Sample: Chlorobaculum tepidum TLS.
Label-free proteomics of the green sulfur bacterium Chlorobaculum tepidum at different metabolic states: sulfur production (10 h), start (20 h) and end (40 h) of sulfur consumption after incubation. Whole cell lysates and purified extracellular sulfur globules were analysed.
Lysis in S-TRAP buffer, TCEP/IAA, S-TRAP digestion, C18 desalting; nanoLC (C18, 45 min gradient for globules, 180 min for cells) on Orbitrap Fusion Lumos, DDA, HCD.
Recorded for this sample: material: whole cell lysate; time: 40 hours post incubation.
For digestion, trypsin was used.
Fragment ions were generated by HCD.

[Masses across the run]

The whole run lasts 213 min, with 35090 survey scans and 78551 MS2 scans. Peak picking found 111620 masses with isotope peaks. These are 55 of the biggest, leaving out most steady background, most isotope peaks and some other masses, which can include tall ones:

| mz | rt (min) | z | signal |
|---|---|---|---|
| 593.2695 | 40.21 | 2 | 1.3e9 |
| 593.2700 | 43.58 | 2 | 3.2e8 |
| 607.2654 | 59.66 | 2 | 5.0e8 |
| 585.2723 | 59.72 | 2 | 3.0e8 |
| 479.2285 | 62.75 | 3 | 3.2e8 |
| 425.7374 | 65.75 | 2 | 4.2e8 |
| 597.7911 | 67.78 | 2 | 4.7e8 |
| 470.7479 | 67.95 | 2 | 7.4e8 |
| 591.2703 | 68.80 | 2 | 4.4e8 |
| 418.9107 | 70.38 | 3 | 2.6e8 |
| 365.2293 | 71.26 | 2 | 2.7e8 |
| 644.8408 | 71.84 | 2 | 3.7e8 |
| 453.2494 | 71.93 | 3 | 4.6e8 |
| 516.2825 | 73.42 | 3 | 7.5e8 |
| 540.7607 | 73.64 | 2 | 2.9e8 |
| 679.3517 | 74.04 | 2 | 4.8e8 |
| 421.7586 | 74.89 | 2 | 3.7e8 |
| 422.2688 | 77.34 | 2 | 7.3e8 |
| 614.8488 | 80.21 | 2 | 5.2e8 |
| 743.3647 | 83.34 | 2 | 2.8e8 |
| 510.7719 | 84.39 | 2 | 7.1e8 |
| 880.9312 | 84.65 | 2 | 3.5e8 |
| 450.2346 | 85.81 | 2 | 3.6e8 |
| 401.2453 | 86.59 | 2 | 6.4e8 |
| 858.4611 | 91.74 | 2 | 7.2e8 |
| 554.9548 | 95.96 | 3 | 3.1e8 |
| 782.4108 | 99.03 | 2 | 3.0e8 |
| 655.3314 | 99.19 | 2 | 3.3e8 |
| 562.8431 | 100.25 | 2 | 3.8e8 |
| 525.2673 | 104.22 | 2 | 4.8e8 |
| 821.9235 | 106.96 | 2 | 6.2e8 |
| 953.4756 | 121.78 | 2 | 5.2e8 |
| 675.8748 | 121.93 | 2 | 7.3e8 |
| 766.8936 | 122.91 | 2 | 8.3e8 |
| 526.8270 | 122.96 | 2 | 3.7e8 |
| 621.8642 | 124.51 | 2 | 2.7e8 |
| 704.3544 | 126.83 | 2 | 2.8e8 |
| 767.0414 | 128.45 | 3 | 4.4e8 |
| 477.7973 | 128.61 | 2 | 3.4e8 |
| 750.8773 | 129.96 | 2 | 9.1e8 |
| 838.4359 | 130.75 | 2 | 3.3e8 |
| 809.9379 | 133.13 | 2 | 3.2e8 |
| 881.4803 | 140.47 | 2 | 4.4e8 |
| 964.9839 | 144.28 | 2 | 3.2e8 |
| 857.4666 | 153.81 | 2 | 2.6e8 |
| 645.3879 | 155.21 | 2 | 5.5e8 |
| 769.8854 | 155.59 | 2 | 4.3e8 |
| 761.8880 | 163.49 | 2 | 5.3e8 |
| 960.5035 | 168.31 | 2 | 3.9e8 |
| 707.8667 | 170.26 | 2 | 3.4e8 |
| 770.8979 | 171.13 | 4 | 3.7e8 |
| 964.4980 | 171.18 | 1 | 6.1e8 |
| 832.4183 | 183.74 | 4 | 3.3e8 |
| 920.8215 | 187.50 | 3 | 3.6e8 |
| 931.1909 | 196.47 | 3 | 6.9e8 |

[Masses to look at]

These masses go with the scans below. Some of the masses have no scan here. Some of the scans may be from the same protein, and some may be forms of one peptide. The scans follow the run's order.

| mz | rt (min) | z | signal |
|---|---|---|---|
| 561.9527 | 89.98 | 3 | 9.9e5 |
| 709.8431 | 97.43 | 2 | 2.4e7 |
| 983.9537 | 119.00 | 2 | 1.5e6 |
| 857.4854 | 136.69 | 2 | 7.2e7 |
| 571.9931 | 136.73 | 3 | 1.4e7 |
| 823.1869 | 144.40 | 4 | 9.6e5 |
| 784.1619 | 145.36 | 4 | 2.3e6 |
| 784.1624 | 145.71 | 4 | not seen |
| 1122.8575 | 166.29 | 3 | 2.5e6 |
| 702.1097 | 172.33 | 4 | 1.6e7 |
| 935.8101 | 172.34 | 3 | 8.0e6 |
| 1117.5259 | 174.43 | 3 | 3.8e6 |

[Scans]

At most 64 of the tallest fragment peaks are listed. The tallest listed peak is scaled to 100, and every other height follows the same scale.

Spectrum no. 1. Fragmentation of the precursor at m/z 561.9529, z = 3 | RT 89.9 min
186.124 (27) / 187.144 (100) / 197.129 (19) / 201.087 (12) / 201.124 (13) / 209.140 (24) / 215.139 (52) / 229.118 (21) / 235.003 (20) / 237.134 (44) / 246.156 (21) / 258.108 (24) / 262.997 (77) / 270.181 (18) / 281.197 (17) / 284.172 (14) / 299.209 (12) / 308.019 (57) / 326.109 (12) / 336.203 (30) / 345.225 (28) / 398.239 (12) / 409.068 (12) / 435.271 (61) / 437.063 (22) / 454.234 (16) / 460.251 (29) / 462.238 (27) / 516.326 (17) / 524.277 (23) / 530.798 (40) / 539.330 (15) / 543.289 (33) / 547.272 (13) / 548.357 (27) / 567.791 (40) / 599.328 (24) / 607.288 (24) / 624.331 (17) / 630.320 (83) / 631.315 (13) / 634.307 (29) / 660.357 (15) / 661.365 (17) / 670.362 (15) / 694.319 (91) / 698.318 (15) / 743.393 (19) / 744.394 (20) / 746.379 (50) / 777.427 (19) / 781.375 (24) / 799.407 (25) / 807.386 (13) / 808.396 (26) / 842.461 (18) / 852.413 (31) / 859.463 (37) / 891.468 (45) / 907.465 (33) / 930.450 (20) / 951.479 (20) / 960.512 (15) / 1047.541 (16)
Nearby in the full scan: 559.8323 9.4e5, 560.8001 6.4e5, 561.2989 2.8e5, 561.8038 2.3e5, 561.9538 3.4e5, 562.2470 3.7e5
Proposed peptides:
1) HVVVIGDGNVSM[Oxidation]DVAR (confidence 99%)
Ion assignments:
209.140 a2
237.134 b2
246.156 y2
336.203 b3
345.225 y3
435.271 b4
460.251 y4
543.289 y5-CH4SO
548.357 b5
607.288 y5
630.320 y6-CH4SO
694.319 y6
777.427 b8
891.468 b9
Probable co-eluting peptide: GIVAFSAEEAK, 2+, precursor 561.30. Ions: b3 270.181, y5 547.272, y6 634.307, y7 781.375, y8 852.413, y9 951.479

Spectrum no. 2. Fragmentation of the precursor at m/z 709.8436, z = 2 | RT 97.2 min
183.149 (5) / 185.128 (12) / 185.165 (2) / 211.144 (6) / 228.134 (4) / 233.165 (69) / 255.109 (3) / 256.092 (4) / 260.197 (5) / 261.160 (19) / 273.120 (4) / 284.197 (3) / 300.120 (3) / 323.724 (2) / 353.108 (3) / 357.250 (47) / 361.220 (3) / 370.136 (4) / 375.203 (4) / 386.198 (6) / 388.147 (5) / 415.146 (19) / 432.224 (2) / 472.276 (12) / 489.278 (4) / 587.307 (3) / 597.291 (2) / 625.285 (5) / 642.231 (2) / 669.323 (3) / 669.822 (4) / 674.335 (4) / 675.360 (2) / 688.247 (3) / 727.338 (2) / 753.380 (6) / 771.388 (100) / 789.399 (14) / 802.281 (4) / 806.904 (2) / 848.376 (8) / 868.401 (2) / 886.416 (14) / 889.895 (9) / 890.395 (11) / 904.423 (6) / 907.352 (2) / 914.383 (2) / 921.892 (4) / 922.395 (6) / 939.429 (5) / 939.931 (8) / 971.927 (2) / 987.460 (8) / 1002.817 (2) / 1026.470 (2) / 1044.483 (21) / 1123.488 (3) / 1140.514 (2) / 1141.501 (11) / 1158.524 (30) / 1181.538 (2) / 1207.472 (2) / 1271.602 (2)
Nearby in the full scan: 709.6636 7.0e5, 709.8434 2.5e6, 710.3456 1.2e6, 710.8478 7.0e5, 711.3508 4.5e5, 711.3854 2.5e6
Proposed peptides:
1) FLNGTDPSDDPLK (confidence 99%)
Ion assignments:
183.149 PL-CO internal
211.144 PL internal
228.134 LN internal
233.165 a2
255.109 NGT-H2O internal
260.197 y2
261.160 b2
273.120 NGT internal
300.120 DPS internal
357.250 y3
375.203 b3
386.198 y7++
388.147 NGTD internal
415.146 DPSD internal
432.224 b4
472.276 y4
587.307 y5
625.285 PSDDPL internal
674.335 y6
727.338 b7-H2O
753.380 y7-H2O
771.388 y7
868.401 y8-H2O
886.416 y8
987.460 y9
1026.470 y10-H2O
1044.483 y10
1140.514 y11-H2O
1158.524 y11
1271.602 y12

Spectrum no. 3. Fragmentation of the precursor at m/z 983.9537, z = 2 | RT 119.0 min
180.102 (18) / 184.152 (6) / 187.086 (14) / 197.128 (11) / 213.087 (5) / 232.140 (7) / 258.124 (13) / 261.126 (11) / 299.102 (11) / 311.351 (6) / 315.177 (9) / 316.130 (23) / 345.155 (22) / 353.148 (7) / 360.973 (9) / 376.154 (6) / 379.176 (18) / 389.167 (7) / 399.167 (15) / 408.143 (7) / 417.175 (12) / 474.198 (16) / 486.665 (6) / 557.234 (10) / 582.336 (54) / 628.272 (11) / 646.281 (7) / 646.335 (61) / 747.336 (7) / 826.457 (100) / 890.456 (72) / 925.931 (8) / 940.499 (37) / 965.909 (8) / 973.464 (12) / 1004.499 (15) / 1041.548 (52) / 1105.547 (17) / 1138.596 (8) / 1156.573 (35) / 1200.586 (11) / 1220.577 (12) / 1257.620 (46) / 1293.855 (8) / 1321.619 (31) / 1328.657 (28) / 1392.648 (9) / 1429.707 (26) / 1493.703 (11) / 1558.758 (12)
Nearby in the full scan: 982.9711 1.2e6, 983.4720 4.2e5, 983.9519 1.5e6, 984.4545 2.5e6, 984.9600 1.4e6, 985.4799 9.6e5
Proposed peptides:
1) SAWETATDTNPFPAVM[Oxidation]GR (confidence 99%)
Ion assignments:
232.140 y2
315.177 y3-CH4SO
345.155 b3
379.176 y3
389.167 TATD internal
399.167 WET-H2O internal
417.175 WET internal
474.198 b4
557.234 b5-H2O
582.336 y6-CH4SO
628.272 b6-H2O
646.281 b6
646.335 y6
747.336 b7
826.457 y8-CH4SO
890.456 y8
940.499 y9-CH4SO
1004.499 y9
1041.548 y10-CH4SO
1105.547 y10
1156.573 y11-CH4SO
1220.577 y11
1257.620 y12-CH4SO
1321.619 y12
1328.657 y13-CH4SO
1392.648 y13
1429.707 y14-CH4SO
1493.703 y14
1558.758 y15-CH4SO

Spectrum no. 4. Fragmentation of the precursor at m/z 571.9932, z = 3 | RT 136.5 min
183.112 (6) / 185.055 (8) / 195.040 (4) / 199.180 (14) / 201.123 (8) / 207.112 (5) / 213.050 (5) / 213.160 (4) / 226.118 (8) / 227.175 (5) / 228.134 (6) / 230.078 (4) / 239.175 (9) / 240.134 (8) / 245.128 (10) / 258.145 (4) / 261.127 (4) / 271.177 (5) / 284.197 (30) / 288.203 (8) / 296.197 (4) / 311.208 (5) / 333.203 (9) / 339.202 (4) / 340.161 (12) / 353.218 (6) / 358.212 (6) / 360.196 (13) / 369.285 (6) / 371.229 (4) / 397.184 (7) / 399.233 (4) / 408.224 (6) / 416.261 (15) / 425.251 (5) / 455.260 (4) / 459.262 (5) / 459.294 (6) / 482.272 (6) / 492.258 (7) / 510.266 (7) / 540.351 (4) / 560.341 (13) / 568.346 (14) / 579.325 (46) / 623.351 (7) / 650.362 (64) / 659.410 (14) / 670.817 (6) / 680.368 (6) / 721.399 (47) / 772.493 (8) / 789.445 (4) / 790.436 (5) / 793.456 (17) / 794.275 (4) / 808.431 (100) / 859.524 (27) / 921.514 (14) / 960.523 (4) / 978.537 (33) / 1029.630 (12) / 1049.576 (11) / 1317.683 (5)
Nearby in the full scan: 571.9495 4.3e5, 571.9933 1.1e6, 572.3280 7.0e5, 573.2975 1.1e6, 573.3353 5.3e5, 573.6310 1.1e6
Proposed peptides:
1) VAIIGGGPAGLSAAYQLR (confidence 99%)
Ion assignments:
183.112 LS-H2O internal
199.180 II-CO internal
201.123 LS internal
226.118 GPA internal
227.175 II internal
228.134 IGG internal
240.134 GLS-H2O internal
258.145 GLS internal
271.177 y2-NH3
284.197 b3
288.203 y2
339.202 PAGL internal
399.233 y3-NH3
416.261 y3
540.351 a7
568.346 b7
579.325 y4
650.362 y5
721.399 y6
793.456 b10
808.431 y7
921.514 y8
960.523 y9-H2O
978.537 y9
1049.576 y10
1317.683 y14

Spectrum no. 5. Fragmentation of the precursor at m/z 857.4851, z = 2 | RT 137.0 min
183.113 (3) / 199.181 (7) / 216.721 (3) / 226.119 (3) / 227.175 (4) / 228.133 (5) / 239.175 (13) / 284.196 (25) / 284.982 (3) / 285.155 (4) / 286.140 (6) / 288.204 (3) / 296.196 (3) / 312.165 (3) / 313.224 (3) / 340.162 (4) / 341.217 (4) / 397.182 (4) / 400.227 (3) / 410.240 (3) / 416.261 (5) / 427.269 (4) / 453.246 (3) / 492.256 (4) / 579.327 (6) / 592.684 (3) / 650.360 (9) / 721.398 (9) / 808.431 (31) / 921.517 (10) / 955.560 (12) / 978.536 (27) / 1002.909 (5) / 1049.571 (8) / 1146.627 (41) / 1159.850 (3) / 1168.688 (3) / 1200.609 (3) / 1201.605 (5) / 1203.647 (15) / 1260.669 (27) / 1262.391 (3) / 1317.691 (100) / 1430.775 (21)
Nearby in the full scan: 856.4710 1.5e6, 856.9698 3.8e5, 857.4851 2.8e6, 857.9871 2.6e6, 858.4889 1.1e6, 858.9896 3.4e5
The same neutral mass as scan 4, at another charge. The peaks in common include that scan's y4, y5, y6, y7, y8, y9, y10 and y14.
Proposed peptides:
1) VAIIGGGPAGLSAAYQLR (confidence 99%)
Ion assignments:
199.181 II-CO internal
226.119 GPA internal
227.175 II internal
228.133 IGG internal
284.196 b3
285.155 IGGG internal
288.204 y2
341.217 IIGG internal
416.261 y3
579.327 y4
650.360 y5
721.398 y6
808.431 y7
921.517 y8
978.536 y9
1049.571 y10
1146.627 y11
1203.647 y12
1260.669 y13
1317.691 y14
1430.775 y15

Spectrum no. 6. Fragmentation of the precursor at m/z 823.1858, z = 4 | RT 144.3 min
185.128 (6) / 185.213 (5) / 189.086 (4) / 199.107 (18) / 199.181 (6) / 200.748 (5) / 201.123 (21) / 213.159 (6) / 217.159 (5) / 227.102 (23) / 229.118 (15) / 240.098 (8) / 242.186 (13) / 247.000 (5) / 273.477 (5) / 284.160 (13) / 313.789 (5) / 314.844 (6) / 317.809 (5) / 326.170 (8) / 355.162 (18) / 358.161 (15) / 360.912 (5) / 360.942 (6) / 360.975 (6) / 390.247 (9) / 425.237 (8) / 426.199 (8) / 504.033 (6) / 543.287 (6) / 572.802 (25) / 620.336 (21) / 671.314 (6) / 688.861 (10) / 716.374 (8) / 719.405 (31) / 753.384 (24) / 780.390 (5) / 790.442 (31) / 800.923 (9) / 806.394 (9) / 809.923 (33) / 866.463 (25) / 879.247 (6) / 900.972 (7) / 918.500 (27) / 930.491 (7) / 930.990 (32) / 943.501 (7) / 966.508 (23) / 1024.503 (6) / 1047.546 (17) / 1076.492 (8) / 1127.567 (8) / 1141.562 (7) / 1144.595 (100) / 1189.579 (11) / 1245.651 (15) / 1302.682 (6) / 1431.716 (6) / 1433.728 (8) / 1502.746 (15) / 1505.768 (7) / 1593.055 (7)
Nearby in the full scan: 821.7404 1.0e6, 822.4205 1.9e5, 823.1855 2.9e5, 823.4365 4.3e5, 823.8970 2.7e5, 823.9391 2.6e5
Proposed peptides:
1) TSIKPEVVVGNHDELLEALTPEQAVTESKR (confidence 99%)
Ion assignments:
185.128 AL internal
189.086 b2
199.107 TP internal
201.123 SI internal
227.102 PE internal
229.118 EV internal
242.186 IK internal
284.160 b3-H2O
326.170 PEV internal
355.162 PEQ internal
358.161 DEL internal
390.247 y3
425.237 PEVV internal
426.199 PEQA internal
572.802 y10++
620.336 y5
688.861 b13++
719.405 y6
753.384 b14++
790.442 y7
800.923 b15-H2O++
809.923 b15++
866.463 b16++
918.500 y8
930.990 b17++
966.508 b18++
1047.546 y9
1127.567 y10-NH3
1144.595 y10
1245.651 y11
1505.768 b14

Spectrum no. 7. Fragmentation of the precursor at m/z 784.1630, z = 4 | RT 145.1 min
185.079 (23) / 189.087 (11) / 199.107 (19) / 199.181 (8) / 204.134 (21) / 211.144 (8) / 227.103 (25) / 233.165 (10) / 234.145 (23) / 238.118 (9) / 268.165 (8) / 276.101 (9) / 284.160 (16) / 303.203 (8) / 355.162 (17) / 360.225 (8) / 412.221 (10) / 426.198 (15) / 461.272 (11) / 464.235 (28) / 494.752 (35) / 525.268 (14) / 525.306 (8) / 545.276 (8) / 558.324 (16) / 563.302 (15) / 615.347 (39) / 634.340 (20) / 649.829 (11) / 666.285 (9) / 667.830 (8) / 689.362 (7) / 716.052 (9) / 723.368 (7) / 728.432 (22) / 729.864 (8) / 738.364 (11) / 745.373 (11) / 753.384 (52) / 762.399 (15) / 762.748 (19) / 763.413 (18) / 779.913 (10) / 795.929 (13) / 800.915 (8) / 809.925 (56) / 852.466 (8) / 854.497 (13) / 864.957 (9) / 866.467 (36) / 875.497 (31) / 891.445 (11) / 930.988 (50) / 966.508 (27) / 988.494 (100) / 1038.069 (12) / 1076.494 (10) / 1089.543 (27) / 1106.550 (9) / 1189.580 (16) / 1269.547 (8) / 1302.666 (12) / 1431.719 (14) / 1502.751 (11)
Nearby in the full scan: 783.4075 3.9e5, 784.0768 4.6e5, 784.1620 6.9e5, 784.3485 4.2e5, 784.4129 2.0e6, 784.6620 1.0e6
Compared with scan 6, the neutral mass is about 156.09 Da lighter. The peaks in common include that scan's b2, b14++, b15++, b16++, b17++ and b18++. Moved by the same mass: scan 6's y5 to 464.235 (y4 here), y6 to 563.302 (y5 here), y7 to 634.340 (y6 here), y8 to 762.399 (y7 here), y9 to 891.445 (y8 here).
Proposed peptides:
1) TSIKPEVVVGNHDELLEALTPEQAVTESK (confidence 99%)
Ion assignments:
189.087 b2
199.107 TP internal
227.103 PE internal
234.145 y2
284.160 b3-H2O
355.162 PEQ internal
426.198 PEQA internal
464.235 y4
494.752 y9++
525.268 PEQAV internal
545.276 y10++
563.302 y5
634.340 y6
716.052 b20+++
745.373 y7-NH3
753.384 b14++
762.399 y7
779.913 p-NH3++++
800.915 b15-H2O++
809.925 b15++
854.497 b8
866.467 b16++
891.445 y8
930.988 b17++
966.508 b18++
988.494 y9
1089.543 y10
Probable co-eluting peptide: AGM[Oxidation]GDEKRPIGSFIFLGPTGVGK, 3+, precursor 784.08. Ions: y2 204.134, b3 276.101, y3 303.203, y4 360.225, y5 461.272, y6 558.324, y7 615.347, y8 728.432, y9 875.497

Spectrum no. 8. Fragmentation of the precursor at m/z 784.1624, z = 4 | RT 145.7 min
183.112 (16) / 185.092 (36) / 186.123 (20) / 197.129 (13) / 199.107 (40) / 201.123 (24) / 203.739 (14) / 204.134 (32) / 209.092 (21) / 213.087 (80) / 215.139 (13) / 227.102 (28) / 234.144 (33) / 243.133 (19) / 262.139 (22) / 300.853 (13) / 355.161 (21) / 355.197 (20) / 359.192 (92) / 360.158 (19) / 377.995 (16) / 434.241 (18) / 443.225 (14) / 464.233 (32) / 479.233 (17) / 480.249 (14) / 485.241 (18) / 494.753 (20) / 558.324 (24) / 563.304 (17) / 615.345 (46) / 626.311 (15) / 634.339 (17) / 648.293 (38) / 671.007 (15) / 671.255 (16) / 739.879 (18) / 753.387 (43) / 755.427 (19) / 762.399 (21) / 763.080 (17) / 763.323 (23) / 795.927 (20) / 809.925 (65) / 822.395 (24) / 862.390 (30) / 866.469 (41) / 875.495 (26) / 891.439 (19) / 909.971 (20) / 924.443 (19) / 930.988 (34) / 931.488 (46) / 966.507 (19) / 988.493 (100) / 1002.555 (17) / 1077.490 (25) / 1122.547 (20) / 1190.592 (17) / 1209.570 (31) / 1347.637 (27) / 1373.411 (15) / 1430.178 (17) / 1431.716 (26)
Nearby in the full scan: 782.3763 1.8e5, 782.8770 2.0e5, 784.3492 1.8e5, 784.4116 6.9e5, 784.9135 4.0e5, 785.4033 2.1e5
The same precursor as scan 7. Shared peaks include scan 7's y2, y4, y5, y6, y7, y8, y9 and y9++.
Proposed peptides:
1) TSIKPEVVVGNHDELLEALTPEQAVTESK (confidence 90%)
Ion assignments:
234.144 y2
355.161 PEQ internal
355.197 KPE internal
464.233 y4
494.753 y9++
563.304 y5
626.311 PEQAVT internal
634.339 y6
753.387 b14++
755.427 b7
762.399 y7
809.925 b15++
866.469 b16++
891.439 y8
930.988 b17++
931.488 b17++ isotope
966.507 b18++
988.493 y9
Probable co-eluting peptide: EPYLGFGPAAHSFLVDGDAETR, 3+, precursor 783.71. Ions: b2 227.102, y6 648.293, y7 763.323, y8 862.390, y10 1122.547, y11 1209.570

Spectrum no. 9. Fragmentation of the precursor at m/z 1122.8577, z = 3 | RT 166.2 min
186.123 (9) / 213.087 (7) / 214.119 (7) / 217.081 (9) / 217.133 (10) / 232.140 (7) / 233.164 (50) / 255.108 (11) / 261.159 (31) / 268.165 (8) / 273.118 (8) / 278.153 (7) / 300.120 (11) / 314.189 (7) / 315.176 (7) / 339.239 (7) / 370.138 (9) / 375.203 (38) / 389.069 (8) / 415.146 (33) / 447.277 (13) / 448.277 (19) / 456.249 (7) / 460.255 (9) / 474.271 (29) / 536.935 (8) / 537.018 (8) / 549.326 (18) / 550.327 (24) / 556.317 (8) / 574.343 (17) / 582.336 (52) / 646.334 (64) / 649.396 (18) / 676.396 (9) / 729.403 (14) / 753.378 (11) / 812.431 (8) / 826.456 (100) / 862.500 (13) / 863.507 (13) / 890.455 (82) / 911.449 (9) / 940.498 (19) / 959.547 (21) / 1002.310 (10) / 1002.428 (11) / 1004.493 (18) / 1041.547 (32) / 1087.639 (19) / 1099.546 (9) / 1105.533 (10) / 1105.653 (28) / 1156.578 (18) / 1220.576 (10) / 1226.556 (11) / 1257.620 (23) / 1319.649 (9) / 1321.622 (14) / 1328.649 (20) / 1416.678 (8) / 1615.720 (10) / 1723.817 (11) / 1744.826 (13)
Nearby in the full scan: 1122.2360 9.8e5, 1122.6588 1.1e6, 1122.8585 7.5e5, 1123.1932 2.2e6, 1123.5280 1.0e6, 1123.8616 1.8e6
Relative to scan 3, the neutral mass is about 1399.66 Da heavier. Shared peaks include that scan's y2, y6, y8, y9, y11 and y12. Shifted by that mass: scan 3's b3 to 1744.826 (b16 here).
Proposed peptides:
1) FLNGTDPSDDPLKSAWETATDTNPFPAVM[Oxidation]GR (confidence 90%)
Ion assignments:
232.140 y2
233.164 a2
255.108 NGT-H2O internal
261.159 b2
268.165 PAV internal
273.118 NGT internal
300.120 DPS internal
315.176 y3-CH4SO
339.239 PLK internal
375.203 b3
415.146 DPSD internal
582.336 y6-CH4SO
646.334 y6
729.403 y7-CH4SO
826.456 y8-CH4SO
890.455 y8
940.498 y9-CH4SO
1004.493 y9
1041.547 y10-CH4SO
1156.578 y11-CH4SO
1220.576 y11
1257.620 y12-CH4SO
1321.622 y12
1744.826 b16

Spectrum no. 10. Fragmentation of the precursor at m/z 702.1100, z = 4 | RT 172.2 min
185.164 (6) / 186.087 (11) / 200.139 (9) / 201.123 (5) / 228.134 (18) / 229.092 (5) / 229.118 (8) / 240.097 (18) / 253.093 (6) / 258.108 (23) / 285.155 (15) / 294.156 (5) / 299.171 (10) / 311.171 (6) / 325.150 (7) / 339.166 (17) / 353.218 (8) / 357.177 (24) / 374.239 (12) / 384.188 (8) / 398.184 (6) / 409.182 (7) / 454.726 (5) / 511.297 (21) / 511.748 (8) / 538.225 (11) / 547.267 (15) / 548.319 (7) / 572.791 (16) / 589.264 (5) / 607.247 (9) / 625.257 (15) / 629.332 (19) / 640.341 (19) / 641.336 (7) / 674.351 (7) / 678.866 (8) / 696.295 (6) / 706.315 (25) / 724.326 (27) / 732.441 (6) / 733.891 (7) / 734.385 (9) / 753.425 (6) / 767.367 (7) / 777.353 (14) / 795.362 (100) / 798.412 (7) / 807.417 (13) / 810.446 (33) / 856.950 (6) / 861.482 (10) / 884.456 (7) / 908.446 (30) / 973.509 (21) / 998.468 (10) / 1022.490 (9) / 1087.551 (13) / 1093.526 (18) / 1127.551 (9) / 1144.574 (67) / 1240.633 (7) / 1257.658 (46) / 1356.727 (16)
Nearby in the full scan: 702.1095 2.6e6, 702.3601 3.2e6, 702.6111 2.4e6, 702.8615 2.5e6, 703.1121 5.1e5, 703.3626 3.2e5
Proposed peptides:
1) GVHDESVAINAVEQVLGNYGIEHNLK (confidence 99%)
Ion assignments:
186.087 NA internal
200.139 IN-CO internal
201.123 VE-CO internal
228.134 IN internal
229.118 VE internal
240.097 EQ-H2O internal
253.093 HD internal
258.108 EQ internal
285.155 NAV internal
294.156 b3
299.171 AIN internal
339.166 VEQ-H2O internal
357.177 VEQ internal
374.239 y3
398.184 b8++
409.182 b4
454.726 b9++
511.297 y4
511.748 b10++
538.225 b5
547.267 b11++
572.791 y10++
607.247 b6-H2O
625.257 b6
629.332 y11++
640.341 y5
678.866 y12++
706.315 b7-H2O
724.326 b7
733.891 y13-H2O++
734.385 y13-NH3++
753.425 y6
767.367 a8
777.353 b8-H2O
795.362 b8
798.412 y14-H2O++
807.417 y14++
810.446 y7
856.950 y15++
908.446 b9
973.509 y8
1022.490 b10
1087.551 y9
1093.526 b11
1127.551 y10-NH3
1144.574 y10
1240.633 y11-NH3
1257.658 y11
1356.727 y12

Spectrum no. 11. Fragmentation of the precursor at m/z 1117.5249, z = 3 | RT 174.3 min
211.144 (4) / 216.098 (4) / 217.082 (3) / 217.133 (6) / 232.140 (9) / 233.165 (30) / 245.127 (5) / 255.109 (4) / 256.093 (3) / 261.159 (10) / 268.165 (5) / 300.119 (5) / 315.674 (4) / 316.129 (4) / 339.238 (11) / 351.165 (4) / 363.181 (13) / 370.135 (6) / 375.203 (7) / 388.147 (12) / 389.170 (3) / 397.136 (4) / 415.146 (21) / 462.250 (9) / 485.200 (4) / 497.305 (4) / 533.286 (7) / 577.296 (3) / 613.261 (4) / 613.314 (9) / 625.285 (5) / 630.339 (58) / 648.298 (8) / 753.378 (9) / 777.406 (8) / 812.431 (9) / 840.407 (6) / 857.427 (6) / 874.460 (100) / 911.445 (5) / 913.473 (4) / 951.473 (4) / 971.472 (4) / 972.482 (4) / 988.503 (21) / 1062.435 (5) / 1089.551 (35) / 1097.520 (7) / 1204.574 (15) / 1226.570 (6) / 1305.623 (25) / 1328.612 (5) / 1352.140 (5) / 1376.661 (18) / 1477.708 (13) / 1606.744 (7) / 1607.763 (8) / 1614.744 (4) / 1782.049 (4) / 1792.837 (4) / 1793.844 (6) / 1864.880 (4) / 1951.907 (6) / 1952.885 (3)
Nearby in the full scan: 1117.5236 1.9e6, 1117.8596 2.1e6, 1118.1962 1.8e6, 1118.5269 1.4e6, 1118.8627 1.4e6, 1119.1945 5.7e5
Compared with scan 9, this peptide measures about 16.00 Da lighter. The peaks in common include that scan's b2, b3 and y2. Shifted by that mass: scan 9's y6 to 630.339, y8 to 874.460, y9 to 988.503, y11 to 1204.574, y12 to 1305.623.
Proposed peptides:
1) FLNGTDPSDDPLKSAWETATDTNPFPAVMGR (confidence 99%)
Ion assignments:
211.144 PL internal
216.098 TN internal
217.082 TD internal
217.133 PF-CO internal
232.140 y2
233.165 a2
245.127 PF internal
261.159 b2
268.165 PAV internal
300.119 DPS internal
315.674 y6++
316.129 WE internal
339.238 PLK internal
363.181 y3
375.203 b3
388.147 NGTD internal
415.146 DPSD internal
462.250 y4
497.305 PLKSA internal
533.286 y5
613.314 y6-NH3
625.285 PSDDPL internal
630.339 y6
648.298 b6
777.406 y7
857.427 y8-NH3
874.460 y8
971.472 y9-NH3
972.482 y9-NH3 isotope
988.503 y9
1062.435 b10
1089.551 y10
1204.574 y11
1305.623 y12
1352.140 y25++
1376.661 y13
1477.708 y14
1606.744 y15
1792.837 y16
1793.844 y16 isotope

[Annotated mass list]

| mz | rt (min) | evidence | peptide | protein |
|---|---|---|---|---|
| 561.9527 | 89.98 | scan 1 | HVVVIGDGNVSM[Oxidation]DVAR | a variant or close relative of Iron-sulfur cluster-binding protein, gltD family (Q8KAB6) |
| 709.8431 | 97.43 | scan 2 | FLNGTDPSDDPLK | Iron-sulfur cluster-binding protein, gltD family (Q8KAB6) |
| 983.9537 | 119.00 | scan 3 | SAWETATDTNPFPAVM[Oxidation]GR | Iron-sulfur cluster-binding protein, gltD family (Q8KAB6) |
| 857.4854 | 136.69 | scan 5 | VAIIGGGPAGLSAAYQLR | Iron-sulfur cluster-binding protein, gltD family (Q8KAB6) |
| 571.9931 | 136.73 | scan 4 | VAIIGGGPAGLSAAYQLR | Iron-sulfur cluster-binding protein, gltD family (Q8KAB6) |
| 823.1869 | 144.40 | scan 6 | TSIKPEVVVGNHDELLEALTPEQAVTESKR | a variant or close relative of Iron-sulfur cluster-binding protein, gltD family (Q8KAB6) |
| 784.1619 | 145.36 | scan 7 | TSIKPEVVVGNHDELLEALTPEQAVTESK | a variant or close relative of Iron-sulfur cluster-binding protein, gltD family (Q8KAB6) |
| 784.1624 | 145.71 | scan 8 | TSIKPEVVVGNHDELLEALTPEQAVTESK | a variant or close relative of Iron-sulfur cluster-binding protein, gltD family (Q8KAB6) |
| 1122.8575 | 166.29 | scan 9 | FLNGTDPSDDPLKSAWETATDTNPFPAVM[Oxidation]GR | Iron-sulfur cluster-binding protein, gltD family (Q8KAB6) |
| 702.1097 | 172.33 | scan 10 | GVHDESVAINAVEQVLGNYGIEHNLK | Iron-sulfur cluster-binding protein, gltD family (Q8KAB6) |
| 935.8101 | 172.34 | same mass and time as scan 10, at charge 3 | GVHDESVAINAVEQVLGNYGIEHNLK | Iron-sulfur cluster-binding protein, gltD family (Q8KAB6) |
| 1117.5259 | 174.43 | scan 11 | FLNGTDPSDDPLKSAWETATDTNPFPAVMGR | Iron-sulfur cluster-binding protein, gltD family (Q8KAB6) |

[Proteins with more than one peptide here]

- Scans 1, 2, 3, 4, 5, 6, 7, 8, 9, 10 and 11: 8 peptides of Iron-sulfur cluster-binding protein, gltD family (CT2247, Q8KAB6) or of its close relatives.